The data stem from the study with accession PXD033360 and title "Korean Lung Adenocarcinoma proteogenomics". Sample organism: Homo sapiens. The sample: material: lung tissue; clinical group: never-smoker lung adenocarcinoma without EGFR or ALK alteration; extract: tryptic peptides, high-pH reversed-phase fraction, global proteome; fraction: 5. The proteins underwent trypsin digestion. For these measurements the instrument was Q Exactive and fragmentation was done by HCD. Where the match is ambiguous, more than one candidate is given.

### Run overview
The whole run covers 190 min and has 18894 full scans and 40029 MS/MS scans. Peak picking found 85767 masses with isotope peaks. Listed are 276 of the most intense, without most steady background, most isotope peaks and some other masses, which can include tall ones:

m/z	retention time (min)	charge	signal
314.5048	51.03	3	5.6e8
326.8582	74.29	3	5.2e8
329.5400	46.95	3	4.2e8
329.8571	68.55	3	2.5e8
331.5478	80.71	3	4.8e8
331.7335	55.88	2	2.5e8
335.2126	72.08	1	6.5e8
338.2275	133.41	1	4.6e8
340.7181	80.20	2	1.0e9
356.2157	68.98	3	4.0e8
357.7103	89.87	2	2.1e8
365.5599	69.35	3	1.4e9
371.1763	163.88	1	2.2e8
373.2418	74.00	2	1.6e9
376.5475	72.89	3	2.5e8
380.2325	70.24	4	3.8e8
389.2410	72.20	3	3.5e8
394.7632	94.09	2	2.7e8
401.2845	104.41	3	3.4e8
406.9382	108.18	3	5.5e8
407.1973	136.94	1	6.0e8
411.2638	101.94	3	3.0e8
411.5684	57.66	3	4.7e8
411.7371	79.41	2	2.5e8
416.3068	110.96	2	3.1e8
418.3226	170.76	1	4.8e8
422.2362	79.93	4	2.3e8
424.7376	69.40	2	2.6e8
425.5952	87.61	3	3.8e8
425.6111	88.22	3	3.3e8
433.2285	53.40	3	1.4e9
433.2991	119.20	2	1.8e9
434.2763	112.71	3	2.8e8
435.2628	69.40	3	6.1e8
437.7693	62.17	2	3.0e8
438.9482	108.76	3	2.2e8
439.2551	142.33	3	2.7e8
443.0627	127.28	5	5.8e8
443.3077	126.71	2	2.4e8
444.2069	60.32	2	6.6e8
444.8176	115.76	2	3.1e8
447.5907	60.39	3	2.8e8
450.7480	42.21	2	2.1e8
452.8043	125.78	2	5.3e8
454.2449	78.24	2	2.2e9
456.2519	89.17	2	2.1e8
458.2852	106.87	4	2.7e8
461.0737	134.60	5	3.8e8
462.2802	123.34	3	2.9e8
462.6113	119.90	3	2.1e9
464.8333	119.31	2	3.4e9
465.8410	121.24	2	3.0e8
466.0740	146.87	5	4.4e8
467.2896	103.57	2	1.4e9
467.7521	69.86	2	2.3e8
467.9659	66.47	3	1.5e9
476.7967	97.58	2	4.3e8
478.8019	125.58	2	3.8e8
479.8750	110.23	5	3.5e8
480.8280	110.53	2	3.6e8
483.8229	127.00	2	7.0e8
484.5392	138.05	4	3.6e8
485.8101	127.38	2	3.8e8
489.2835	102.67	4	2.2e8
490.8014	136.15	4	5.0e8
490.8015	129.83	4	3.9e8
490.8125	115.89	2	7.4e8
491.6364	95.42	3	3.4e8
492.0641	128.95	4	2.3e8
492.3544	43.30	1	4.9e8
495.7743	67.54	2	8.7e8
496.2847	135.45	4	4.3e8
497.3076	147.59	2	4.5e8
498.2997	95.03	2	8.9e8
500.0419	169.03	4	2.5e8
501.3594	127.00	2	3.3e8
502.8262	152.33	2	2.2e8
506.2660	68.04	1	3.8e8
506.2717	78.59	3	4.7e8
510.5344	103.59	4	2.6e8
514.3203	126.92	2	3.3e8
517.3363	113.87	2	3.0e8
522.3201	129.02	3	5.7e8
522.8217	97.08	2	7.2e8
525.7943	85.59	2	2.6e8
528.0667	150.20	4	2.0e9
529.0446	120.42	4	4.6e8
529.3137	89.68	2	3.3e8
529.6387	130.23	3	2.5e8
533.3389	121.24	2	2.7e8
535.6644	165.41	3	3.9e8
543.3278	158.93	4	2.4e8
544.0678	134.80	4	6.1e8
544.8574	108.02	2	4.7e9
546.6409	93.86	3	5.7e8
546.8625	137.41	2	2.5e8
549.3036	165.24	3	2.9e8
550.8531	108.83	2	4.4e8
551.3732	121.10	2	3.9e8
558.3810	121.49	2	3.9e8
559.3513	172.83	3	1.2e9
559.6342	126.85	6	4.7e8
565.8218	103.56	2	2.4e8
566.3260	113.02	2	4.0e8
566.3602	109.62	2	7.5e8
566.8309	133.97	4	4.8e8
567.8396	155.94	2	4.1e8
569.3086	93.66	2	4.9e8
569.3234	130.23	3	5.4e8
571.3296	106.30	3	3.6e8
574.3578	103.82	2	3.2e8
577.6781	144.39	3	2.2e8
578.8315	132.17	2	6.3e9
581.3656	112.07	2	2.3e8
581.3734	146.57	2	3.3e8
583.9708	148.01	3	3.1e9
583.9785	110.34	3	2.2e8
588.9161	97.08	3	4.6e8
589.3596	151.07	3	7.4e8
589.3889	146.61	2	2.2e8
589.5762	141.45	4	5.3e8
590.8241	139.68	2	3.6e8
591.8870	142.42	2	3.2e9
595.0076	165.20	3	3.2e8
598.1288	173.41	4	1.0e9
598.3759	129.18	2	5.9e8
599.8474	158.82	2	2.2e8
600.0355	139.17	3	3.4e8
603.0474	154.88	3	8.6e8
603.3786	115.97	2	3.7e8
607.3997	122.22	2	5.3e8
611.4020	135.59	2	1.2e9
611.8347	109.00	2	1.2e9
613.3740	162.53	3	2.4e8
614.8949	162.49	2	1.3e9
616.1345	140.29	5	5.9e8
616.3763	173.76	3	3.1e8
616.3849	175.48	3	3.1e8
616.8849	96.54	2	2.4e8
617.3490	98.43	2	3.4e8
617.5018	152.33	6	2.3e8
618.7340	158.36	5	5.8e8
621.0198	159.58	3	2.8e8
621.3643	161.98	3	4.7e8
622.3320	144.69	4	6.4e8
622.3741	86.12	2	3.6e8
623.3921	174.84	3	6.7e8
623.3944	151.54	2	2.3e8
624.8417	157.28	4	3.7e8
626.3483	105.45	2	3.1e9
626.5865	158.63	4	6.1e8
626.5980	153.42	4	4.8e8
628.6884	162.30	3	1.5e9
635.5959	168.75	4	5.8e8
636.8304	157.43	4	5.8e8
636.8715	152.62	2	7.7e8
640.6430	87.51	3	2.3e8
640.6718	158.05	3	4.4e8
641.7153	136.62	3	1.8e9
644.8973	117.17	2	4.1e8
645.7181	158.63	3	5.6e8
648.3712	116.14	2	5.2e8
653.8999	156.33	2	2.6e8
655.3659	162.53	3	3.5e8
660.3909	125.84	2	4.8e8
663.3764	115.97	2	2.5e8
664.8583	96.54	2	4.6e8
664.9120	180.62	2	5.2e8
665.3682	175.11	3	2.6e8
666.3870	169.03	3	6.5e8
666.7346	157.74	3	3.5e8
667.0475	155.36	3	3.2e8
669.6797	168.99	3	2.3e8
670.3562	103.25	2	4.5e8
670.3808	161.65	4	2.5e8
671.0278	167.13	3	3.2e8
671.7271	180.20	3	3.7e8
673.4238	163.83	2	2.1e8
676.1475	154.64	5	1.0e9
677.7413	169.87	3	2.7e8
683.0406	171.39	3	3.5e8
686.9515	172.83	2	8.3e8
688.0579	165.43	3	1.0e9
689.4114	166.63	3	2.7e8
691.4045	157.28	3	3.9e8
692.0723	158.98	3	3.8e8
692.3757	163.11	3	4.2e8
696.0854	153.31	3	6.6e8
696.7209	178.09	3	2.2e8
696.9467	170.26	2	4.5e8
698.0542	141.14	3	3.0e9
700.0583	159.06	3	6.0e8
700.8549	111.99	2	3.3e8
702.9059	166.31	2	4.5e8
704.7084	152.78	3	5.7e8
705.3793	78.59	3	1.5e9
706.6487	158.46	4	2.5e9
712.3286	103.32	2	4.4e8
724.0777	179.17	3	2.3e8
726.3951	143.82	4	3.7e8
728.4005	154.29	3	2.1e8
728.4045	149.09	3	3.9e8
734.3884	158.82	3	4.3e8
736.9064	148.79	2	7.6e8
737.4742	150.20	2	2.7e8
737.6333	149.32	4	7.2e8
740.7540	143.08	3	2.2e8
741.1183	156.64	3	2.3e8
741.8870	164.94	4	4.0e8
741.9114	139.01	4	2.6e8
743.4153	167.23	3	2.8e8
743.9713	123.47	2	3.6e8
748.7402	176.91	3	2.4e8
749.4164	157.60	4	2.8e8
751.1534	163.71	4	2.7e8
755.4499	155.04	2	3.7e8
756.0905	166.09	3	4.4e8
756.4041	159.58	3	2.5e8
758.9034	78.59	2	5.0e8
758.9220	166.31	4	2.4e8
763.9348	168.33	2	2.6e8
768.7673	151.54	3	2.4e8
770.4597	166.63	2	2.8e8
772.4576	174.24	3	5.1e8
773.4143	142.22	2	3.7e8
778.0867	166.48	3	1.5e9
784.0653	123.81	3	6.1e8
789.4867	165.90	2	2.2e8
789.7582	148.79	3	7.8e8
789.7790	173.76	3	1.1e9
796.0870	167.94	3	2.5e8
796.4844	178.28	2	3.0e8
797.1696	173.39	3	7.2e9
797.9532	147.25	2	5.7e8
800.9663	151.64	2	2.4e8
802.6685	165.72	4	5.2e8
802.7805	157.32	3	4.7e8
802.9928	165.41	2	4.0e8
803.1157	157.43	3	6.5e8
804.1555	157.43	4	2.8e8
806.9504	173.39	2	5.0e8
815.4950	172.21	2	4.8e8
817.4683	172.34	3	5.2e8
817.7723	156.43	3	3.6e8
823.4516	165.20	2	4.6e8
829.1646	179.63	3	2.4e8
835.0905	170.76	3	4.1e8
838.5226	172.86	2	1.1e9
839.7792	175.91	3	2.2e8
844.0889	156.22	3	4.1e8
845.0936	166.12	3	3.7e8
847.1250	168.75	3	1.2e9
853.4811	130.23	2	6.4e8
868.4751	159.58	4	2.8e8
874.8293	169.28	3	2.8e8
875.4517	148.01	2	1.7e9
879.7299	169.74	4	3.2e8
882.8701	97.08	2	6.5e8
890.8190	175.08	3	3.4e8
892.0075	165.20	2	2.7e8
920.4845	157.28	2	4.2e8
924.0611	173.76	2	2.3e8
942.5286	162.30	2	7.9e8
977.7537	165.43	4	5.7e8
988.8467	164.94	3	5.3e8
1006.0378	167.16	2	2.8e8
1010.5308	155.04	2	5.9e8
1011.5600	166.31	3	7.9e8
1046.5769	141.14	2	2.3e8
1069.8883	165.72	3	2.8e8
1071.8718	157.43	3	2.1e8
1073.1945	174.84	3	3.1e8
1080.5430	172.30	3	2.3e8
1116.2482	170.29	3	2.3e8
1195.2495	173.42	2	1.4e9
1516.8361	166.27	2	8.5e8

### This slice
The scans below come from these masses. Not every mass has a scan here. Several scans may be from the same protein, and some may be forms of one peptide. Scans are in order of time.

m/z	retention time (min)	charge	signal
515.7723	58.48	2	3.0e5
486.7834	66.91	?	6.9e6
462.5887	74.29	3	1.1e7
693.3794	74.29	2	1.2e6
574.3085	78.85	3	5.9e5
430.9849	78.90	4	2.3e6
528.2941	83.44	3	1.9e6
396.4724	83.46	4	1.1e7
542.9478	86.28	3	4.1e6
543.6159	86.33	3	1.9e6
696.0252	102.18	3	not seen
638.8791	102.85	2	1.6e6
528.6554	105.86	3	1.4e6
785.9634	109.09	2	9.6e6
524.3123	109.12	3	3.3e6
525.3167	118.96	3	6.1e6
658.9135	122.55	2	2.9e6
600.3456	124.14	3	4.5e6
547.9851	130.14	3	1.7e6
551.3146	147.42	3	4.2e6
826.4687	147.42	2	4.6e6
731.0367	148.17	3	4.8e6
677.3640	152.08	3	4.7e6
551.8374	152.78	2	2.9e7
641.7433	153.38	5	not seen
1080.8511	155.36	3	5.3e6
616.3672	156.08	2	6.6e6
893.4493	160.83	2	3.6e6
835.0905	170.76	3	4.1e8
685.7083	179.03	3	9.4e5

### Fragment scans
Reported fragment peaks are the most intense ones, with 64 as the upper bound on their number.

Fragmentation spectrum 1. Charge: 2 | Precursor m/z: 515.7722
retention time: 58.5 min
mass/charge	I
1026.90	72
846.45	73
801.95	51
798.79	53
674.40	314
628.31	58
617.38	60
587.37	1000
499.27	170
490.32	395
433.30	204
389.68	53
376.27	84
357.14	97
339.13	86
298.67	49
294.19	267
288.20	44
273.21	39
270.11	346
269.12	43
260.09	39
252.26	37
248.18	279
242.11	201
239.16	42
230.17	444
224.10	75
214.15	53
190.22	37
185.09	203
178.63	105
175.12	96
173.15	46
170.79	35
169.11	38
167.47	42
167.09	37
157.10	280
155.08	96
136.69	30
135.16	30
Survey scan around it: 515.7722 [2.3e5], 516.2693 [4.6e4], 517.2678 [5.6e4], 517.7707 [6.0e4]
Candidates, best first:
  SPGDSPGGK[+229.1629], probability 99%
Source protein: Transforming acidic coiled-coil-containing protein 2 (TACC2, O95359)
Peak annotations: int PG (155.08), a2 (157.10), b2 (185.09), b3-H2O (224.10), whole tag (230.17), b3 (242.11), int GDS (260.09), int PGD (270.11), y4^2 (294.19), b4-H2O (339.13), b4 (357.14), y1 (376.27), y2 (433.30), y3 (490.32), y4 (587.37), y5 (674.40), y7 (846.45)

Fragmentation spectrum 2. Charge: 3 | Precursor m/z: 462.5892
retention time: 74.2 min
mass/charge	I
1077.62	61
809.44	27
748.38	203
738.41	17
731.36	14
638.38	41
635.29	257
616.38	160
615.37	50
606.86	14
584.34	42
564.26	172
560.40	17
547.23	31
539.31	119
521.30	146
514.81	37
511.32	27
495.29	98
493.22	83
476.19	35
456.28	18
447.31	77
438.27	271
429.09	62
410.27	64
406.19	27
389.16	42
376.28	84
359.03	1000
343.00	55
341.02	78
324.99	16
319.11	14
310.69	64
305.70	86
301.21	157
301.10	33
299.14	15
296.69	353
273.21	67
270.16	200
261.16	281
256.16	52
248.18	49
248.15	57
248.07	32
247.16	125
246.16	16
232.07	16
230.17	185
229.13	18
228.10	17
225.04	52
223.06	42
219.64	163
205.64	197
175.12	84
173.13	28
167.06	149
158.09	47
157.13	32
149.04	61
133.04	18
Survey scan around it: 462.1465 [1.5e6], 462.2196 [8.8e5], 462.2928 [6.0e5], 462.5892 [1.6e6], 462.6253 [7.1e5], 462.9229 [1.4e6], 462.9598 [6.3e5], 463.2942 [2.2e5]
Candidates, best first:
  [+229.1629]-AHTVLAASC[+57.0215]AR, probability 99%
Source protein: Protein THEM6 (THEM6, Q8WUY1)
Peak annotations: imm C(cam) (133.04), y1-NH3 (158.09), y1 (175.12), b2^2 (219.64), y2-NH3 (229.13), whole tag (230.17), int C[+57.0215]A (232.07), y2 (246.16), int SC[+57.0215] (248.07), int LAA (256.16), b3-H2O^2 (261.16), b3^2 (270.16), a1 (273.21), int ASC[+57.0215]-H2O (301.10), b1 (301.21), b4-H2O^2 (310.69), int ASC[+57.0215] (319.11), y3-NH3 (389.16), y3 (406.19), a2 (410.27), b2 (438.27), y4-NH3 (476.19), y4 (493.22), a3 (511.32), b3-H2O (521.30), b3 (539.31), y5-NH3 (547.23), y5 (564.26), y6 (635.29), b4 (638.38), y7-NH3 (731.36), y7 (748.38)

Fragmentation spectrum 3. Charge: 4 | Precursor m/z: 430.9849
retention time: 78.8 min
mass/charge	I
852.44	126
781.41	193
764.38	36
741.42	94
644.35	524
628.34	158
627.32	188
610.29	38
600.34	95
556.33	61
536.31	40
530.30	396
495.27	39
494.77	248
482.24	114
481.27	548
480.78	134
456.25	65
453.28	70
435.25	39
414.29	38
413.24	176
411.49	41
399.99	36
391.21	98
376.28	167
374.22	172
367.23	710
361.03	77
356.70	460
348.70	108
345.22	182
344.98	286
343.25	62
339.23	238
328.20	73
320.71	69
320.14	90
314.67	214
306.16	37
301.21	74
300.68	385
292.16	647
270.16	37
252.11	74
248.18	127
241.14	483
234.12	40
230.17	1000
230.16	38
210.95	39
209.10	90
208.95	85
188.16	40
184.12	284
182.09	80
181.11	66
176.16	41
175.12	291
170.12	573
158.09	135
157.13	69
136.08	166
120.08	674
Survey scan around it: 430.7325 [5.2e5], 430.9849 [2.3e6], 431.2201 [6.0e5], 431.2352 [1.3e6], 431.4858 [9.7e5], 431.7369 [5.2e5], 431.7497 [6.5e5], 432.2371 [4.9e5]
Candidates, best first:
  [+229.1629]-HNFLQAHNGQGLR, probability 99%
Source protein: Tyrosine-protein phosphatase non-receptor type 23 (PTPN23, Q9H3S7)
Peak annotations: imm F (120.08), y1-NH3 (158.09), y1 (175.12), int AH-CO (181.11), b1^2 (184.12), int AH (209.10), whole tag (230.17), b2^2 (241.14), int HN (252.11), b3-NH3^2 (306.16), b3^2 (314.67), y3-NH3 (328.20), a1 (339.23), y3 (345.22), b1 (367.23), y7^2 (391.21), b5^2 (435.25), a2 (453.28), y4-NH3 (456.25), b2 (481.27), y9-NH3^2 (482.24), y5 (530.30), a3 (600.34), y6-NH3 (627.32), b3 (628.34), y6 (644.35), b4 (741.42), y7-NH3 (764.38), y7 (781.41), y8 (852.44)

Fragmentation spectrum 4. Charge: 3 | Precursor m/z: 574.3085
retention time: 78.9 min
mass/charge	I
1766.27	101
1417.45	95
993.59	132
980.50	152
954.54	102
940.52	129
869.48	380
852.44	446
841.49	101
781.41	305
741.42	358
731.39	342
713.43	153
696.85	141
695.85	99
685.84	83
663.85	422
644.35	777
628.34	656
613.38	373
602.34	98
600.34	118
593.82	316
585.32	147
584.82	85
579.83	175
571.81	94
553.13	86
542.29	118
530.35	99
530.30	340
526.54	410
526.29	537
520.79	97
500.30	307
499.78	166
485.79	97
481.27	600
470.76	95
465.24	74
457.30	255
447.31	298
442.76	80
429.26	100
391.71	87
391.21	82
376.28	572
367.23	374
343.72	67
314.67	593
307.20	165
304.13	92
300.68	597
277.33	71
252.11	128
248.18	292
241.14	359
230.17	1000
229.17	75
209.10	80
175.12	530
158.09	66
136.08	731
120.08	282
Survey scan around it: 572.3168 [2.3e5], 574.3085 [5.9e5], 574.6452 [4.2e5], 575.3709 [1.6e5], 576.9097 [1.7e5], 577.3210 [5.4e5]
Same neutral mass as scan 3, in a different charge state and at about the same time. Shared peaks include scan 3's b3^2, b4, y1, y5, y6, y7, y7^2 and y8.
Candidates, best first:
  [+229.1629]-HNFLQAHNGQGLR, probability 99%
Source protein: Tyrosine-protein phosphatase non-receptor type 23 (PTPN23, Q9H3S7)
Peak annotations: imm F (120.08), y1-NH3 (158.09), y1 (175.12), int AH (209.10), whole tag (230.17), b2^2 (241.14), int HN (252.11), b3^2 (314.67), b1 (367.23), y7^2 (391.21), b6^2 (470.76), b2 (481.27), y5 (530.30), a3 (600.34), b3 (628.34), y6 (644.35), a4 (713.43), b4 (741.42), y7 (781.41), a5 (841.49), y8 (852.44), b5 (869.48), b6 (940.52), y9 (980.50)

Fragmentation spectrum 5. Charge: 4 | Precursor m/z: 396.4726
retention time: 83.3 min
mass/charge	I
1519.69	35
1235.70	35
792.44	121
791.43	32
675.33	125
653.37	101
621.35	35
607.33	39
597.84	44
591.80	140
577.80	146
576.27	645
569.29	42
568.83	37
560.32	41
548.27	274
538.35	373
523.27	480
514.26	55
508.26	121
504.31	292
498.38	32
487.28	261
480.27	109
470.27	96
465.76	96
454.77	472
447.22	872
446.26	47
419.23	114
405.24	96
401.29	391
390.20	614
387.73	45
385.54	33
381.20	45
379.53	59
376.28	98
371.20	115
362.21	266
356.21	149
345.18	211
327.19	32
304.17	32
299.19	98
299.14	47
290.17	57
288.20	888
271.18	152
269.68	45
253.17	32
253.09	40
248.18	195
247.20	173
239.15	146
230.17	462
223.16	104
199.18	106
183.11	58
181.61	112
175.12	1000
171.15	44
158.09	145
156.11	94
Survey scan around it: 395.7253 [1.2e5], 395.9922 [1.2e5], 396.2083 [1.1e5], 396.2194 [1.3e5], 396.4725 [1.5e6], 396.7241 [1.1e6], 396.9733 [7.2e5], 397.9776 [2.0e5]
Candidates, best first:
  [+229.1629]-C[+57.0215]GEVVRDHIIR, probability 99%
Source protein: Filamin-binding LIM protein 1 (FBLIM1, Q8WUP2)
Peak annotations: y1-NH3 (158.09), y1 (175.12), whole tag (230.17), int DH (253.09), y4^2 (269.68), y2-NH3 (271.18), y2 (288.20), y5^2 (327.19), a1 (362.21), int VRD (371.20), b1 (390.20), y3 (401.29), y6^2 (405.24), a2 (419.23), y7-NH3^2 (446.26), b2 (447.22), y7^2 (454.77), b6^2 (465.76), int VVRD (470.27), y8^2 (504.31), int VRDH (508.26), b7-H2O^2 (514.26), b7^2 (523.27), y4 (538.35), a3 (548.27), y9^2 (568.83), b3 (576.27), b8^2 (591.80), y5 (653.37), b4 (675.33), y6-NH3 (792.44)

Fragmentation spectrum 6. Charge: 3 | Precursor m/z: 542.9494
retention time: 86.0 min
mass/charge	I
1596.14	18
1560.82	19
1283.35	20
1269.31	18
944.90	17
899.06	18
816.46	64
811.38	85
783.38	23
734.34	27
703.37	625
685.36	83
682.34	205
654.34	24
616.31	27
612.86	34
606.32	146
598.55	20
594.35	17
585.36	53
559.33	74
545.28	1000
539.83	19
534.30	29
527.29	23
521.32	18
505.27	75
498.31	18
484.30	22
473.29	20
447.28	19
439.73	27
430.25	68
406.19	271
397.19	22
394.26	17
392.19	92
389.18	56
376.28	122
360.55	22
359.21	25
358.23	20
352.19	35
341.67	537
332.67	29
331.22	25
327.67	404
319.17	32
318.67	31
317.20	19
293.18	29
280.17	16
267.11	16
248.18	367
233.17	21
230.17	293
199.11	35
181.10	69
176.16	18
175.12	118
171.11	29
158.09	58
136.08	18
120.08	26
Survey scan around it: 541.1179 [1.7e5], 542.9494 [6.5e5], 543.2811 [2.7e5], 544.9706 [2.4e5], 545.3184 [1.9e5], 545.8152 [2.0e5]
Candidates, best first:
  [+229.1629]-EADHEIPTVSGSR, probability 99%
Source protein: Sodium- and chloride-dependent neutral and basic amino acid transporter B(0+) (SLC6A14, Q9UN76)
Peak annotations: y1-NH3 (158.09), int PT-CO (171.11), y1 (175.12), int PT-H2O (181.10), int PT (199.11), whole tag (230.17), int HE (267.11), y3 (319.17), a1 (331.22), b4-H2O^2 (332.67), b4^2 (341.67), y7^2 (352.19), b1 (359.21), y4-NH3 (389.18), b5-H2O^2 (397.19), b5^2 (406.19), b2 (430.25), y5 (505.27), b3 (545.28), y6 (606.32), a4 (654.34), b4 (682.34), y7-H2O (685.36), y7 (703.37), a5 (783.38), b5 (811.38), y8 (816.46)

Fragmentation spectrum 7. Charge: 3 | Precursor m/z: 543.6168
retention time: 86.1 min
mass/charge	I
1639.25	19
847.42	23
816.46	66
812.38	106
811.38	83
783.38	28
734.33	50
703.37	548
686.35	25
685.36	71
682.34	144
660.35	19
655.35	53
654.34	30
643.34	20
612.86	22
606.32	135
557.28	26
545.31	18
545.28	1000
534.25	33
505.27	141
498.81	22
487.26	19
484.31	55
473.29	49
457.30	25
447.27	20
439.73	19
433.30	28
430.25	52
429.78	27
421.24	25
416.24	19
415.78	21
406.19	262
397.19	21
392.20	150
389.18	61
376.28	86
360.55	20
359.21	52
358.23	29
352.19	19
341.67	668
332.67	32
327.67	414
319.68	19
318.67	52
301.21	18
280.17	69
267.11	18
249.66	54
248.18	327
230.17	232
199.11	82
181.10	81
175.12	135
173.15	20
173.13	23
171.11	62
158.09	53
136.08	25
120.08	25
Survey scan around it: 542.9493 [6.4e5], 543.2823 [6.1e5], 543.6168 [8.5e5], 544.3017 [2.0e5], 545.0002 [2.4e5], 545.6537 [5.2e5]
Candidates, best first:
  [+229.1629]-EADHEIPTVSGSR as its M+2 isotope, probability 99%
Source protein: Sodium- and chloride-dependent neutral and basic amino acid transporter B(0+) (SLC6A14, Q9UN76)
Peak annotations: y1-NH3 (158.09), int PT-CO (171.11), y1 (175.12), int PT-H2O (181.10), int PT (199.11), whole tag (230.17), int HE (267.11), b4-H2O^2 (332.67), b4^2 (341.67), y7^2 (352.19), b1 (359.21), y4-NH3 (389.18), b5-H2O^2 (397.19), b5^2 (406.19), b2 (430.25), y5-H2O (487.26), y5 (505.27), b3 (545.28), y6 (606.32), a4 (654.34), a4 iso1 (655.35), b4 (682.34), y7-H2O (685.36), y7-NH3 (686.35), y7 (703.37), a5 (783.38), b5 (811.38), b5 iso1 (812.38), y8 (816.46)

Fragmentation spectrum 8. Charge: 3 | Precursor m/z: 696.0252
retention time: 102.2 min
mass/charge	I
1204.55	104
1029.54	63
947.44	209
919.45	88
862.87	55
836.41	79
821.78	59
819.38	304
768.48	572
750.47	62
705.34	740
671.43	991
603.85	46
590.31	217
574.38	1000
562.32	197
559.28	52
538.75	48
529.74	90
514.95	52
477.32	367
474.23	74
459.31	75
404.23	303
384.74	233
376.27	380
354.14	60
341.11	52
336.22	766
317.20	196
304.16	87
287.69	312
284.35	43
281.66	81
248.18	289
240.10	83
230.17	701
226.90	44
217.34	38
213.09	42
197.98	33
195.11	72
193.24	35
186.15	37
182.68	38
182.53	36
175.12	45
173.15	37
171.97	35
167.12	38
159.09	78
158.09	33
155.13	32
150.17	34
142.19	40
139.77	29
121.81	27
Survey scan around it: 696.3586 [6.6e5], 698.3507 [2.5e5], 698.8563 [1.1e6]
Candidates, best first:
  [+229.1629]-SSWDNQQENPPPTK[+229.1629], probability 99%
Source protein: Transforming acidic coiled-coil-containing protein 2 (TACC2, O95359)
Peak annotations: imm W (159.09), int PP-CO (167.12), int PP (195.11), whole tag (230.17), y3^2 (287.69), b1 (317.20), y4^2 (336.22), y1 (376.27), y5^2 (384.74), b2 (404.23), y2-H2O (459.31), y2 (477.32), a3 (562.32), y3 (574.38), b3 (590.31), y4 (671.43), b4 (705.34), y5-H2O (750.47), y5 (768.48), b5 (819.38), a6 (919.45), b6 (947.44), b8 (1204.55)

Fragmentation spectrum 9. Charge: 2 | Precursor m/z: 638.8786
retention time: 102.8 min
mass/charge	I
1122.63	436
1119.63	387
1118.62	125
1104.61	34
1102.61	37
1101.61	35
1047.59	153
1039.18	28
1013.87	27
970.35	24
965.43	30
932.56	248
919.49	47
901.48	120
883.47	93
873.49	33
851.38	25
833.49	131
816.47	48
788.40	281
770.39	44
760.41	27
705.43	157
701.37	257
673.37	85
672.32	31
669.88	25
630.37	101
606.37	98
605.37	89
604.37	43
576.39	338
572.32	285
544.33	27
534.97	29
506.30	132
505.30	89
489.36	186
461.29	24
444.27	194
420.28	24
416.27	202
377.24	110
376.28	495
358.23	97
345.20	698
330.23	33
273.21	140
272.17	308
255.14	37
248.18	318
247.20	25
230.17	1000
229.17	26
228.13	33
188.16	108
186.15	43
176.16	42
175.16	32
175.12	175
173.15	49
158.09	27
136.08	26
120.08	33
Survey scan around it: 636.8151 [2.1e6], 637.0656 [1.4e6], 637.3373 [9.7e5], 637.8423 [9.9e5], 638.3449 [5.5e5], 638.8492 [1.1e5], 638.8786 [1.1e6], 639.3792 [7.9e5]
Candidates, best first:
  [+229.1629]-DVQESLK[+229.1629], probability 99%
Source protein: Origin recognition complex subunit 2 (ORC2, Q13416)
Peak annotations: int VQ (228.13), whole tag (230.17), b1 (345.20), y1 (376.28), a2 (416.27), b2 (444.27), y2 (489.36), a3 (544.33), b3 (572.32), y3 (576.39), precursor-NH3^2 (630.37), a4 (673.37), b4 (701.37), y4 (705.43), a5 (760.41), b5-H2O (770.39), b5 (788.40), y5-NH3 (816.47), y5 (833.49), a6 (873.49), b6-H2O (883.47), b6 (901.48), y6 (932.56)

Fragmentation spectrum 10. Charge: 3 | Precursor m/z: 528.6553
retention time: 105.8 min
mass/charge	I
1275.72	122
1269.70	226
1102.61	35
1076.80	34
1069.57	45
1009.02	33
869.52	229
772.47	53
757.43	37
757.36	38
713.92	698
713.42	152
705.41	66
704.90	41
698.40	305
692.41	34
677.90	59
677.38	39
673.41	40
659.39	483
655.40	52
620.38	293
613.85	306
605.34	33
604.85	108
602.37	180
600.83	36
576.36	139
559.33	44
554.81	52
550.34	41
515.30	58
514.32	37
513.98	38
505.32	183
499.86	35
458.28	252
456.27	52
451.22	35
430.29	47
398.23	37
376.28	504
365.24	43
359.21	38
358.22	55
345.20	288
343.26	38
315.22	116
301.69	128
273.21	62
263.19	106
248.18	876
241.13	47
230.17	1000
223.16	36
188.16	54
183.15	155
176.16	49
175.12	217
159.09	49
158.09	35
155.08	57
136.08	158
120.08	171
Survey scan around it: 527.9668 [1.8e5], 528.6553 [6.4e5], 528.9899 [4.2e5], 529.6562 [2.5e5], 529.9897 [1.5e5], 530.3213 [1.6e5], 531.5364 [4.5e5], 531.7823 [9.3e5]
Candidates, best first:
  [+229.1629]-DLTRPLGPEK[+229.1629], probability 99%
Source protein: Transforming acidic coiled-coil-containing protein 2 (TACC2, O95359)
Peak annotations: whole tag (230.17), y3^2 (301.69), b1 (345.20), b4^2 (358.22), y1 (376.28), b5-NH3^2 (398.23), a2 (430.29), b2 (458.28), y2 (505.32), b3 (559.33), y3 (602.37), b9^2 (604.85), y9^2 (620.38), y4 (659.39), b4-NH3 (698.40), y5 (772.47), y6 (869.52)

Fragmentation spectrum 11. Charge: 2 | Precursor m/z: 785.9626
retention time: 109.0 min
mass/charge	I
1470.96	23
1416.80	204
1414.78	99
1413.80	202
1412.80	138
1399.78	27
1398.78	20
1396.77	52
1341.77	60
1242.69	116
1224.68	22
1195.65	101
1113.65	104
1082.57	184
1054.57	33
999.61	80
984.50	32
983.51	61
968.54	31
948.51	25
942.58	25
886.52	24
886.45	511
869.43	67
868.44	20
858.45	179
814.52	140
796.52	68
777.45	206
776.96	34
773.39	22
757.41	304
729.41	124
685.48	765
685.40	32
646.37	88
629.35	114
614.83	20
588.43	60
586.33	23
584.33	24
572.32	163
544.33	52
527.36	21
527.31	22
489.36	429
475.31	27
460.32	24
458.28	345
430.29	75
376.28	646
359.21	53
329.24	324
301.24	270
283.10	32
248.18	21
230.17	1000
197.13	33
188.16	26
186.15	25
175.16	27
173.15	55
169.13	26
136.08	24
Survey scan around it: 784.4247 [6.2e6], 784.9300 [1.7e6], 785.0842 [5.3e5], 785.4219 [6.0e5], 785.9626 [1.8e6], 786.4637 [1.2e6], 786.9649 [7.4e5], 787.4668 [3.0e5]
Candidates, best first:
  [+229.1629]-VENGQEPVIK[+229.1629], probability 99%
Source protein: Double-stranded RNA-specific adenosine deaminase (ADAR, P55265)
Peak annotations: int PV-CO (169.13), int PV (197.13), whole tag (230.17), a1 (301.24), b1 (329.24), y1 (376.28), a2 (430.29), b2 (458.28), y2 (489.36), a3 (544.33), b3 (572.32), y3 (588.43), b4 (629.35), y4 (685.48), a5 (729.41), b5 (757.41), precursor-H2O^2 (776.96), precursor-NH3^2 (777.45), y5-H2O (796.52), y5 (814.52), a6 (858.45), b6-H2O (868.44), b6-NH3 (869.43), b6 (886.45), y6 (942.58), b7 (983.51), y7 (999.61), a8 (1054.57), b8 (1082.57), y8 (1113.65), b9 (1195.65), y9-H2O (1224.68), y9 (1242.69)

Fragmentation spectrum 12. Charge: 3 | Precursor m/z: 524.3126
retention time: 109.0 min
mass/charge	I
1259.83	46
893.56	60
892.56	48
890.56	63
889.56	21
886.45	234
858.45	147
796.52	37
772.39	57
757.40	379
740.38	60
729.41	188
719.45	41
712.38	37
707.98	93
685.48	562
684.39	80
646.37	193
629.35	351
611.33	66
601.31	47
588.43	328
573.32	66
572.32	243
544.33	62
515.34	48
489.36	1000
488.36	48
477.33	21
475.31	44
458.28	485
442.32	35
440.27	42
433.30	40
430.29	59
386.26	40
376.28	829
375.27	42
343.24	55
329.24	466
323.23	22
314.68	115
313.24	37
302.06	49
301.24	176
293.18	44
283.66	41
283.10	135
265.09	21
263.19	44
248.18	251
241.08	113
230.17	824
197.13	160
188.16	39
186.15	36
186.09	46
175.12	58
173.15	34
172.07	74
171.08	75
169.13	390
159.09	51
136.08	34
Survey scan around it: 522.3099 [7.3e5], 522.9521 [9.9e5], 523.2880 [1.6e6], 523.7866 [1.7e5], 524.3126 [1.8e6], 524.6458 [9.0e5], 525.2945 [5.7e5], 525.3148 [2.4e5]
The same neutral mass as scan 11, in a different charge state and at about the same time. Recurring here: that scan's b3, b4, b5, b6, y1, y2, y3 and y4.
Candidates, best first:
  [+229.1629]-VENGQEPVIK[+229.1629], probability 99%
Source protein: Double-stranded RNA-specific adenosine deaminase (ADAR, P55265)
Peak annotations: int PV-CO (169.13), int NG (172.07), int GQ (186.09), int PV (197.13), whole tag (230.17), a1 (301.24), b1 (329.24), y4^2 (343.24), y1 (376.28), a2 (430.29), b2-H2O (440.27), b2 (458.28), y2 (489.36), a3 (544.33), b3 (572.32), y3 (588.43), b4-H2O (611.33), b4 (629.35), y4 (685.48), a5 (729.41), b5-NH3 (740.38), b5 (757.40), y5-H2O (796.52), a6 (858.45), b6 (886.45)

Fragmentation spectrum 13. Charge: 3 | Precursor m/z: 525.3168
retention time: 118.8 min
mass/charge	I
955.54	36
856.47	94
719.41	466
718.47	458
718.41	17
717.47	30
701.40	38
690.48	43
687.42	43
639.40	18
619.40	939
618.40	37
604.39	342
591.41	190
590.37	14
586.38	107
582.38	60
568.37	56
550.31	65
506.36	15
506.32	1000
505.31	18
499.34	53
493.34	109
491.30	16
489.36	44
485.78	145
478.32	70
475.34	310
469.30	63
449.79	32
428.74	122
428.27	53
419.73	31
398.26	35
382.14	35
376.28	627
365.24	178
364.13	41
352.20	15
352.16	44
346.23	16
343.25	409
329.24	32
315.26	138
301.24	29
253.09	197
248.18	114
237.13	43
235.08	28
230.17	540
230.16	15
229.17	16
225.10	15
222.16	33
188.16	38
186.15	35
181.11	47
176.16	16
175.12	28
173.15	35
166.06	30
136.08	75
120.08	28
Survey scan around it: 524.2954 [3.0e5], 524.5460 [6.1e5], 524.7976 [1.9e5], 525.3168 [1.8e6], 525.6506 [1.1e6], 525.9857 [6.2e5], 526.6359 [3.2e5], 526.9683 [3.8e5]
Candidates, best first:
  [+229.1629]-IYIVHDEVK[+229.1629], probability 99%
Source protein: Proteasome subunit alpha type-3 (PSMA3, P25788)
Peak annotations: imm Y (136.08), int HD-CO (225.10), whole tag (230.17), int VH (237.13), int HD (253.09), a1 (315.26), b1 (343.25), int VHD (352.16), int HDE-H2O (364.13), y1 (376.28), int HDE (382.14), y5-H2O^2 (419.73), b5^2 (428.27), y5^2 (428.74), y2 (475.34), a2 (478.32), b6^2 (485.78), b2 (506.32), b7^2 (550.31), y3-H2O (586.38), a3 (591.41), y3 (604.39), b3 (619.40), a4 (690.48), y4-H2O (701.40), b4 (718.47), y4 (719.41), y5 (856.47), y6 (955.54)

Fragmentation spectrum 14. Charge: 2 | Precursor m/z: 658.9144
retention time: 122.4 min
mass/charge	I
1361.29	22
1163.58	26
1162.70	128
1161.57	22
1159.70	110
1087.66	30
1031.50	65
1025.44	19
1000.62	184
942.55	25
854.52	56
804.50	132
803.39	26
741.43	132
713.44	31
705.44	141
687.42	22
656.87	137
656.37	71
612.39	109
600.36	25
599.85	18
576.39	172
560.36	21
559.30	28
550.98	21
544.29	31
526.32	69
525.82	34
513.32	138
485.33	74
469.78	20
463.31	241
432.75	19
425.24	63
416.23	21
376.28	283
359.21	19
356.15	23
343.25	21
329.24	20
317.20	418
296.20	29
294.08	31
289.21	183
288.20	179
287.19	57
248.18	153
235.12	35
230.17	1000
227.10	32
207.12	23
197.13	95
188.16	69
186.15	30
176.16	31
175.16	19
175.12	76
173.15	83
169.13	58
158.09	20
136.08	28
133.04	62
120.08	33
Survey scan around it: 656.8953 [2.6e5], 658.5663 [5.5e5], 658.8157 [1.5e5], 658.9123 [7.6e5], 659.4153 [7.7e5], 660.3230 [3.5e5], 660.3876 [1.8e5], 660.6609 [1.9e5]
Candidates, best first:
  [+229.1629]-SPVVELSK[+229.1629], probability 99%
Source protein: Beta-adrenergic receptor kinase 1 (GRK2, P25098)
Peak annotations: int PV-CO (169.13), int PV (197.13), whole tag (230.17), a1 (289.21), int PVV (296.20), b1 (317.20), y1 (376.28), int PVVE (425.24), y2 (463.31), a3 (485.33), b3 (513.32), y3 (576.39), b4 (612.39), y4-H2O (687.42), y4 (705.44), a5 (713.44), b5 (741.43), y5 (804.50), b6 (854.52), y7 (1000.62)

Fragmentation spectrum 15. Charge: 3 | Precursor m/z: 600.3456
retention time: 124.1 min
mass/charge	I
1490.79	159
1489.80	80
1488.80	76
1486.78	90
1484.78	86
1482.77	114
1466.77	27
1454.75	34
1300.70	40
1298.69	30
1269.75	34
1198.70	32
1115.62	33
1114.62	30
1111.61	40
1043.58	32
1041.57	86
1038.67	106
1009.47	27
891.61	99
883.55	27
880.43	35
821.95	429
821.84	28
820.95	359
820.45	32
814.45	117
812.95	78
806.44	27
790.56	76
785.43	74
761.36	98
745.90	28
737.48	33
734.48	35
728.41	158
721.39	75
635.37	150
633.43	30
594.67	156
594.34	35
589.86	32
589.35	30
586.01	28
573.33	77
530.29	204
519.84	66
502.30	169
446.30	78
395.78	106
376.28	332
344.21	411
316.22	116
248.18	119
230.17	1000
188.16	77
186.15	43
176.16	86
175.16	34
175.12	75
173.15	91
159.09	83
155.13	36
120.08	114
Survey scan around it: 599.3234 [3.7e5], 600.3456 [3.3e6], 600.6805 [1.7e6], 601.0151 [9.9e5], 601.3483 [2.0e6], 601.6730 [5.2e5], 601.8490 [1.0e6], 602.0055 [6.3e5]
Candidates, best first:
  [+229.1629]-NWAC[+57.0215]FTGK[+229.1629]K[+229.1629], probability 99%
Source protein: Dipeptidyl peptidase 1 (CTSC, P53634)
Peak annotations: imm F (120.08), imm W (159.09), whole tag (230.17), a1 (316.22), b1 (344.21), y1 (376.28), y3^2 (395.78), y4^2 (446.30), a2 (502.30), y5^2 (519.84), b2 (530.29), a3 (573.33), precursor-H2O^3 (594.34), precursor-NH3^3 (594.67), y7^2 (635.37), y8^2 (728.41), b4 (761.36), y3 (790.56), y4 (891.61), b6 (1009.47), y5 (1038.67), y6 (1198.70), y7 (1269.75)

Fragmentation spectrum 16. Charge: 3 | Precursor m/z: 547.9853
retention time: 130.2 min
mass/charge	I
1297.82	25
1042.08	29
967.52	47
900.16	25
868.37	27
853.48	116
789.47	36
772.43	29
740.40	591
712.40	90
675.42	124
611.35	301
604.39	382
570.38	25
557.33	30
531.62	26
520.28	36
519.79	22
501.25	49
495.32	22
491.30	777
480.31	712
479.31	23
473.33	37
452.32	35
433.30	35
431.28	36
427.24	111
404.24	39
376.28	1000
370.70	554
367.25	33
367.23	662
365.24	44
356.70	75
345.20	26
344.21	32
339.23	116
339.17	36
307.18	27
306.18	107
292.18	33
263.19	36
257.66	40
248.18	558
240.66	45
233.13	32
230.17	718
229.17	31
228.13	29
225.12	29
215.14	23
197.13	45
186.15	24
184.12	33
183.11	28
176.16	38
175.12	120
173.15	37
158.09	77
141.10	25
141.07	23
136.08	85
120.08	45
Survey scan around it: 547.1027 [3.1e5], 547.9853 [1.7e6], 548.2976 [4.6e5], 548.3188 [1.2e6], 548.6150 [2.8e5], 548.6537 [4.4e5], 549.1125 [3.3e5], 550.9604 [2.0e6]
Candidates, best first:
  [+229.1629]-HLMELNALDK[+229.1629], probability 99%
Source protein: ATP-dependent DNA/RNA helicase DHX36 (DHX36, Q9H2U1)
Peak annotations: b1^2 (184.12), int LN (228.13), whole tag (230.17), b2^2 (240.66), b3^2 (306.18), a1 (339.23), b1 (367.23), b4^2 (370.70), y1 (376.28), b5^2 (427.24), a2 (452.32), b2 (480.31), y2 (491.30), b7^2 (519.79), y3 (604.39), b3 (611.35), y4 (675.42), a4 (712.40), b4 (740.40), y5-NH3 (772.43), y5 (789.47), b5 (853.48), b6 (967.52)

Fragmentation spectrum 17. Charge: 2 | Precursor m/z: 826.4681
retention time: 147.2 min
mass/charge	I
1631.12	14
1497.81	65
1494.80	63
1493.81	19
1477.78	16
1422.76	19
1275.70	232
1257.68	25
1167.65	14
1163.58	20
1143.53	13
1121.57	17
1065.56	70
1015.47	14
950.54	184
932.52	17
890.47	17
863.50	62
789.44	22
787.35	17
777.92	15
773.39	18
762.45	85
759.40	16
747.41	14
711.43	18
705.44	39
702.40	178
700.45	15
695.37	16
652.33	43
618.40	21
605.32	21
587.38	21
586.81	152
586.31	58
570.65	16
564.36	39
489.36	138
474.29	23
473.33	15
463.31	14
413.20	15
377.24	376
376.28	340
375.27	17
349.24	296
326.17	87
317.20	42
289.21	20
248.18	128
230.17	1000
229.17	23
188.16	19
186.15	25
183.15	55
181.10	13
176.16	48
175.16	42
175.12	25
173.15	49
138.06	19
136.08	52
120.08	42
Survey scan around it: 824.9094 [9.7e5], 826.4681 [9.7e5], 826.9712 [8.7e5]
Candidates, best first:
  [+229.1629]-FPLDSTGSELK[+229.1629], probability 99%
Source protein: Ubiquitin domain-containing protein UBFD1 (UBFD1, O14562)
Peak annotations: imm F (120.08), whole tag (230.17), int PLD (326.17), a1 (349.24), y1 (376.28), b1 (377.24), int PLDS (413.20), b2 (474.29), y2 (489.36), b3 (587.38), y3 (618.40), b4 (702.40), y4 (705.44), y5 (762.45), b5 (789.44), y6 (863.50), y7-H2O (932.52), y7 (950.54), y8 (1065.56), b9 (1163.58), y10-H2O (1257.68), y10 (1275.70)

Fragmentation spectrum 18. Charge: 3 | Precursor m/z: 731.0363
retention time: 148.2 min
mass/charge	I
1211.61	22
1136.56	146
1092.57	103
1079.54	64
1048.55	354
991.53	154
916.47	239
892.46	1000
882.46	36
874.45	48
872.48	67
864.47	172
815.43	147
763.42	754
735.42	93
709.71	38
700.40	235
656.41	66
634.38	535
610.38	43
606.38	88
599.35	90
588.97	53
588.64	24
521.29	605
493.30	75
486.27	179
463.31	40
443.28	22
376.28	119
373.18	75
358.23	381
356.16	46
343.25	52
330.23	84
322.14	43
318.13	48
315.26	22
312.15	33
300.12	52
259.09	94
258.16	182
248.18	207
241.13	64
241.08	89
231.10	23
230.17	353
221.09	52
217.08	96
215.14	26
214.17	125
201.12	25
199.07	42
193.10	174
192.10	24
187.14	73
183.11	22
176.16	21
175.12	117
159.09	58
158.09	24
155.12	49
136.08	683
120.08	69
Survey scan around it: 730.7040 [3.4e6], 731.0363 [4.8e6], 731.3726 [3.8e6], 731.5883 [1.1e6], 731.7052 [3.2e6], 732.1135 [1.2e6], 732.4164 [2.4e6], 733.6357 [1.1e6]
Candidates, best first:
  [+229.1629]-QYLEEVGYTDTILDM[+15.9949]R, probability 55%
Source protein: Striatin-4 (STRN4, Q9NRL3), if the peptide is right
Peak annotations: imm Y (136.08), y1-NH3 (158.09), y1 (175.12), int TI-CO (187.14), int GY-CO (193.10), int TD-H2O (199.07), int TI (215.14), int TD (217.08), int GY (221.09), whole tag (230.17), int EE-CO (231.10), int EE-H2O (241.08), y2-CH4SO (258.16), int EE (259.09), int TDT-H2O (300.12), int TDT (318.13), int GYT (322.14), a1 (330.23), b1 (358.23), y3-CH4SO (373.18), y4-CH4SO (486.27), a2 (493.30), b2 (521.29), y5-CH4SO (599.35), a3 (606.38), b3 (634.38), y6-CH4SO (700.40), a4 (735.42), b4 (763.42), y7-CH4SO (815.43), a5 (864.47), b5-H2O (874.45), b5 (892.46), y8-CH4SO (916.47), b6 (991.53), b7 (1048.55), y9-CH4SO (1079.54), y10-CH4SO (1136.56), b8 (1211.61)

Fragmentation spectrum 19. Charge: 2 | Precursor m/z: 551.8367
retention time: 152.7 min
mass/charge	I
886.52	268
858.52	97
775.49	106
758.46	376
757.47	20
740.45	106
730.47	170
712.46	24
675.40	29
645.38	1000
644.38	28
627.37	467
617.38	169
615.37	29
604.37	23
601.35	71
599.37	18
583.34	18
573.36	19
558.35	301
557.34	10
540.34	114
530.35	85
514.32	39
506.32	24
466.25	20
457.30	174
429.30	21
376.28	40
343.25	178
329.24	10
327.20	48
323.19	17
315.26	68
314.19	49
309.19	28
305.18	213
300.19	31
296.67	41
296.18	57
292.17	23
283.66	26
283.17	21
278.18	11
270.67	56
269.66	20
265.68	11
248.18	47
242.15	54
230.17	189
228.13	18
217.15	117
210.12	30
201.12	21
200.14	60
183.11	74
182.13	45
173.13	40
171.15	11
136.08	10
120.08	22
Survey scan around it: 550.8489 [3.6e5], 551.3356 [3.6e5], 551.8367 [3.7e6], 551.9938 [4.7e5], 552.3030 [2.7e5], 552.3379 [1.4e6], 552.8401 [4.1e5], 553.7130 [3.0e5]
Candidates, best first: none found

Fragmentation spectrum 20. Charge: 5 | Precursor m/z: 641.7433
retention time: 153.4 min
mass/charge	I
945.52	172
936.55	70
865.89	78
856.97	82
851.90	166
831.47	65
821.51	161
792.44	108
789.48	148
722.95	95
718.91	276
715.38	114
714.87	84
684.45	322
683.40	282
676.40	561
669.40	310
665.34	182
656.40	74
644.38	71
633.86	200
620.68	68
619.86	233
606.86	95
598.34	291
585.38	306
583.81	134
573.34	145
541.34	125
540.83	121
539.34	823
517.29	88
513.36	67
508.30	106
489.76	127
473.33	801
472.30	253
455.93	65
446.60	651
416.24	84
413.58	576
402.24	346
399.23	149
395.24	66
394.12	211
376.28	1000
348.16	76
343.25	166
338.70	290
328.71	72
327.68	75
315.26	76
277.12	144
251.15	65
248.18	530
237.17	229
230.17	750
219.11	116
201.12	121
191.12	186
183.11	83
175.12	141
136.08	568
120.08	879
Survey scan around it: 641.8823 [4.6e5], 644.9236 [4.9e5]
Candidates, best first:
  [+229.1629]-LELVHHGPM[+15.9949]AVAFEVYDDFLHYK[+229.1629], probability 75%
  [+229.1629]-LELVHHGP[+15.9949]MAVAFEVYDDFLHYK[+229.1629], probability 10%
Source protein: Dipeptidyl peptidase 1 (CTSC, P53634)
Peak annotations for the first candidate: imm F (120.08), imm Y (136.08), int AF-CO (191.12), int AF (219.11), whole tag (230.17), int LH (251.15), int FE (277.12), a1 (315.26), y3^2 (338.70), b1 (343.25), int AFE (348.16), y1 (376.28), int YDD (394.12), y4^2 (395.24), b2 (472.30), b7^2 (508.30), y6-H2O^2 (517.29), y2 (539.34), y7^2 (583.81), b3 (585.38), y8^2 (665.34), y3 (676.40), b4 (684.45), y9^2 (714.87), y9^2 iso1 (715.38), y4 (789.48), b5 (821.51), y5 (936.55)

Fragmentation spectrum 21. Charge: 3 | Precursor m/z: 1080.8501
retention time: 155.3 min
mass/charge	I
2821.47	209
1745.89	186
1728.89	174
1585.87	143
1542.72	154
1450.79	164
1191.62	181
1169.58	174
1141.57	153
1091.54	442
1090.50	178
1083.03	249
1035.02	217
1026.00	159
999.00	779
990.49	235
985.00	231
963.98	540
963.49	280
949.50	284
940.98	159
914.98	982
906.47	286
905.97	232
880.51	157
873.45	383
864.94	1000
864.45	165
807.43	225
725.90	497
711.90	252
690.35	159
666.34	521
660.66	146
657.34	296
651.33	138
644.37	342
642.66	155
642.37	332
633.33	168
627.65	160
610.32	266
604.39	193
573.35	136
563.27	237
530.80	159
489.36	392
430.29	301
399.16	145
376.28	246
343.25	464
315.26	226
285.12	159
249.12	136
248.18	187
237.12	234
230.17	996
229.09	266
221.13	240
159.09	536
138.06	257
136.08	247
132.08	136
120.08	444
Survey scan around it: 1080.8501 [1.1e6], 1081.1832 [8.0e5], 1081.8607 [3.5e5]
Candidates, best first:
  [+229.1629]-ISPDRVYINYYDM[+15.9949]NAANVGWNNSTFA, probability 90%
Source protein: Macrophage migration inhibitory factor (MIF, P14174)
Peak annotations: imm F (120.08), imm Y (136.08), imm W (159.09), whole tag (230.17), y2 (237.12), a1 (315.26), b1 (343.25), b2 (430.29), b7^2 (530.80), b4 (642.37), b9^2 (644.37), b10^2 (725.90), b11^2 (807.43), b12^2 (864.94), b6-NH3 (880.51), b10 (1450.79), b12 (1728.89)

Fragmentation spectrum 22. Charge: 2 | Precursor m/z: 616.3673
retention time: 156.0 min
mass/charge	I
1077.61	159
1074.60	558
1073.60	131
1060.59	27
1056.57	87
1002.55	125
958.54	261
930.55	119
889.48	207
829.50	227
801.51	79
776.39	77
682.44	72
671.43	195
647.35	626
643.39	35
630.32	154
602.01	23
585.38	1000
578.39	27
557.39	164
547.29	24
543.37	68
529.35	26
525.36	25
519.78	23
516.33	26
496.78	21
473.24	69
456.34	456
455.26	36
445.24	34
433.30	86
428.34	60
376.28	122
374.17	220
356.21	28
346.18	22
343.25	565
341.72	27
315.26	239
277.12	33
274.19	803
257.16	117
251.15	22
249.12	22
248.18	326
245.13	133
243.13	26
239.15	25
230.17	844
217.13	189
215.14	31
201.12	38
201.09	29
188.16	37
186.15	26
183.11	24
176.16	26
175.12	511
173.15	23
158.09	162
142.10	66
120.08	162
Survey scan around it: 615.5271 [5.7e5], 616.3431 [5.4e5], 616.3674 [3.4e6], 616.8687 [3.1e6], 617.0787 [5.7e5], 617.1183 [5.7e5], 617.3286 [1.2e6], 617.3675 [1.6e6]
Candidates, best first:
  [+229.1629]-LLEPFEVR, probability 99%
Source protein: Protein THEM6 (THEM6, Q8WUY1)
Peak annotations: imm F (120.08), y1-NH3 (158.09), y1 (175.12), int LE-CO (215.14), int PF-CO (217.13), whole tag (230.17), int LE (243.13), int PF (245.13), int FE-CO (249.12), y2-NH3 (257.16), y2 (274.19), int FE (277.12), a1 (315.26), b1 (343.25), int EPF (374.17), a2 (428.34), y7^2 (445.24), b2 (456.34), int PFEV (473.24), a3 (557.39), b3 (585.38), y5-NH3 (630.32), y5 (647.35), b4 (682.44), y6 (776.39), a5 (801.51), b5 (829.50), y7 (889.48), a6 (930.55), b6 (958.54)

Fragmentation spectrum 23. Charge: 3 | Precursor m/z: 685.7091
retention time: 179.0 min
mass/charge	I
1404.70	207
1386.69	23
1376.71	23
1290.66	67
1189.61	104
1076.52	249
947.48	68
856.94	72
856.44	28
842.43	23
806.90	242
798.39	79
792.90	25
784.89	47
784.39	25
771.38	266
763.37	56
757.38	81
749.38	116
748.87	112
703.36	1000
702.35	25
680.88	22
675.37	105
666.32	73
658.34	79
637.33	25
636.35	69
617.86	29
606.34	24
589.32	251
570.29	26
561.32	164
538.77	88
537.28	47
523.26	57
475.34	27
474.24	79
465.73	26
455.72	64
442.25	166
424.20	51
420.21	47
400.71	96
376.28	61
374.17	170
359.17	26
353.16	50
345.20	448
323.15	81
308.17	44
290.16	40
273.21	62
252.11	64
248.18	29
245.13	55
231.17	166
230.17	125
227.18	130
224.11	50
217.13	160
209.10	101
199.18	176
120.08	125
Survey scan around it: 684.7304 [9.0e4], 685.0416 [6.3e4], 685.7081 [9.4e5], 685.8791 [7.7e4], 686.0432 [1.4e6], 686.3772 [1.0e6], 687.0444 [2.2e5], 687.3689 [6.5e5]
Candidates, best first:
  [+229.1629]-DPFNPFELTNHAVLLV, probability 99%
Source protein: Dipeptidyl peptidase 1 (CTSC, P53634)
Peak annotations: imm F (120.08), int LL-CO (199.18), int HA (209.10), int PF-CO (217.13), int NH-CO (224.11), int LL (227.18), whole tag (230.17), y2 (231.17), int PF (245.13), int NH (252.11), int HAV (308.17), int NHA (323.15), b1 (345.20), int TNH (353.16), int PFN (359.17), int PFE (374.17), int TNHA (424.20), b2 (442.25), a3 (561.32), b3 (589.32), a4 (675.37), b4 (703.36), b11^2 (771.38), b12-NH3^2 (798.39), b12^2 (806.90), b13^2 (856.44), b6 (947.48), b7 (1076.52), b8 (1189.61), b9 (1290.66), a10 (1376.71), b10-H2O (1386.69), b10 (1404.70)

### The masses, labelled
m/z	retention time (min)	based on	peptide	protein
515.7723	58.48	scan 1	SPGDSPGGK[+229.1629]	TACC2
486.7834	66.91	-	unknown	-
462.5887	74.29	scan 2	[+229.1629]-AHTVLAASC[+57.0215]AR	THEM6
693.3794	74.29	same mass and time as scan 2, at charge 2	[+229.1629]-AHTVLAASC[+57.0215]AR	THEM6
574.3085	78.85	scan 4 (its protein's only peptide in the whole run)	[+229.1629]-HNFLQAHNGQGLR	PTPN23 (rests on one peptide)
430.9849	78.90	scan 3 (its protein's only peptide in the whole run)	[+229.1629]-HNFLQAHNGQGLR	PTPN23 (rests on one peptide)
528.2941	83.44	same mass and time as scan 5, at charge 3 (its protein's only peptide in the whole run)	[+229.1629]-C[+57.0215]GEVVRDHIIR	FBLIM1 (rests on one peptide)
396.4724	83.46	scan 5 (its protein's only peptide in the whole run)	[+229.1629]-C[+57.0215]GEVVRDHIIR	FBLIM1 (rests on one peptide)
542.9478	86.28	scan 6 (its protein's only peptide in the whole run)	[+229.1629]-EADHEIPTVSGSR	SLC6A14 (rests on one peptide)
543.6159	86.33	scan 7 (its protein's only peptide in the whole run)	[+229.1629]-EADHEIPTVSGSR as its M+2 isotope	SLC6A14 (rests on one peptide)
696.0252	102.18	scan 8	[+229.1629]-SSWDNQQENPPPTK[+229.1629]	TACC2
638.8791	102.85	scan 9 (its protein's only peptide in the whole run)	[+229.1629]-DVQESLK[+229.1629]	ORC2 (rests on one peptide)
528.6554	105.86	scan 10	[+229.1629]-DLTRPLGPEK[+229.1629]	TACC2
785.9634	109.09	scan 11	[+229.1629]-VENGQEPVIK[+229.1629]	ADAR
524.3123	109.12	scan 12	[+229.1629]-VENGQEPVIK[+229.1629]	ADAR
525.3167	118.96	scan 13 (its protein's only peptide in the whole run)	[+229.1629]-IYIVHDEVK[+229.1629]	PSMA3 (rests on one peptide)
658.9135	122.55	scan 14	[+229.1629]-SPVVELSK[+229.1629]	GRK2
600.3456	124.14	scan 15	[+229.1629]-NWAC[+57.0215]FTGK[+229.1629]K[+229.1629]	CTSC
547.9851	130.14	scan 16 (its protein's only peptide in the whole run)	[+229.1629]-HLMELNALDK[+229.1629]	DHX36 (rests on one peptide)
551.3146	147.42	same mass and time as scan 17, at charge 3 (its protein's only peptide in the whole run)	[+229.1629]-FPLDSTGSELK[+229.1629]	UBFD1 (rests on one peptide)
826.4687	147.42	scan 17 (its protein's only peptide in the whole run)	[+229.1629]-FPLDSTGSELK[+229.1629]	UBFD1 (rests on one peptide)
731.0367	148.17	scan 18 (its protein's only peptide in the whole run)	[+229.1629]-QYLEEVGYTDTILDM[+15.9949]R (uncertain)	STRN4, if the peptide is right (rests on one peptide)
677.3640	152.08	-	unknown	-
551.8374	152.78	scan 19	unknown	-
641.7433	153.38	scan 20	[+229.1629]-LELVHHGPM[+15.9949]AVAFEVYDDFLHYK[+229.1629] (site uncertain)	CTSC
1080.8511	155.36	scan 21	[+229.1629]-ISPDRVYINYYDM[+15.9949]NAANVGWNNSTFA	MIF
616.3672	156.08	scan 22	[+229.1629]-LLEPFEVR	THEM6
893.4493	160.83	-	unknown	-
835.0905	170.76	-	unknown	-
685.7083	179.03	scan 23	[+229.1629]-DPFNPFELTNHAVLLV	CTSC

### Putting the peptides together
- Scans 1, 8 and 10: 3 peptides of Transforming acidic coiled-coil-containing protein 2 (TACC2, O95359). These scans cover residues 571-579, 1441-1450 and 2274-2287 of its 2948 residues.
- Scans 2 and 22: 2 peptides of Protein THEM6 (THEM6, Q8WUY1). These scans cover residues 96-106 and 113-120 of its 208 residues.
- Scans 15, 20 and 23: 3 peptides of Dipeptidyl peptidase 1 (CTSC, P53634). These scans cover residues 133-141, 362-384 and 395-410 of its 463 residues.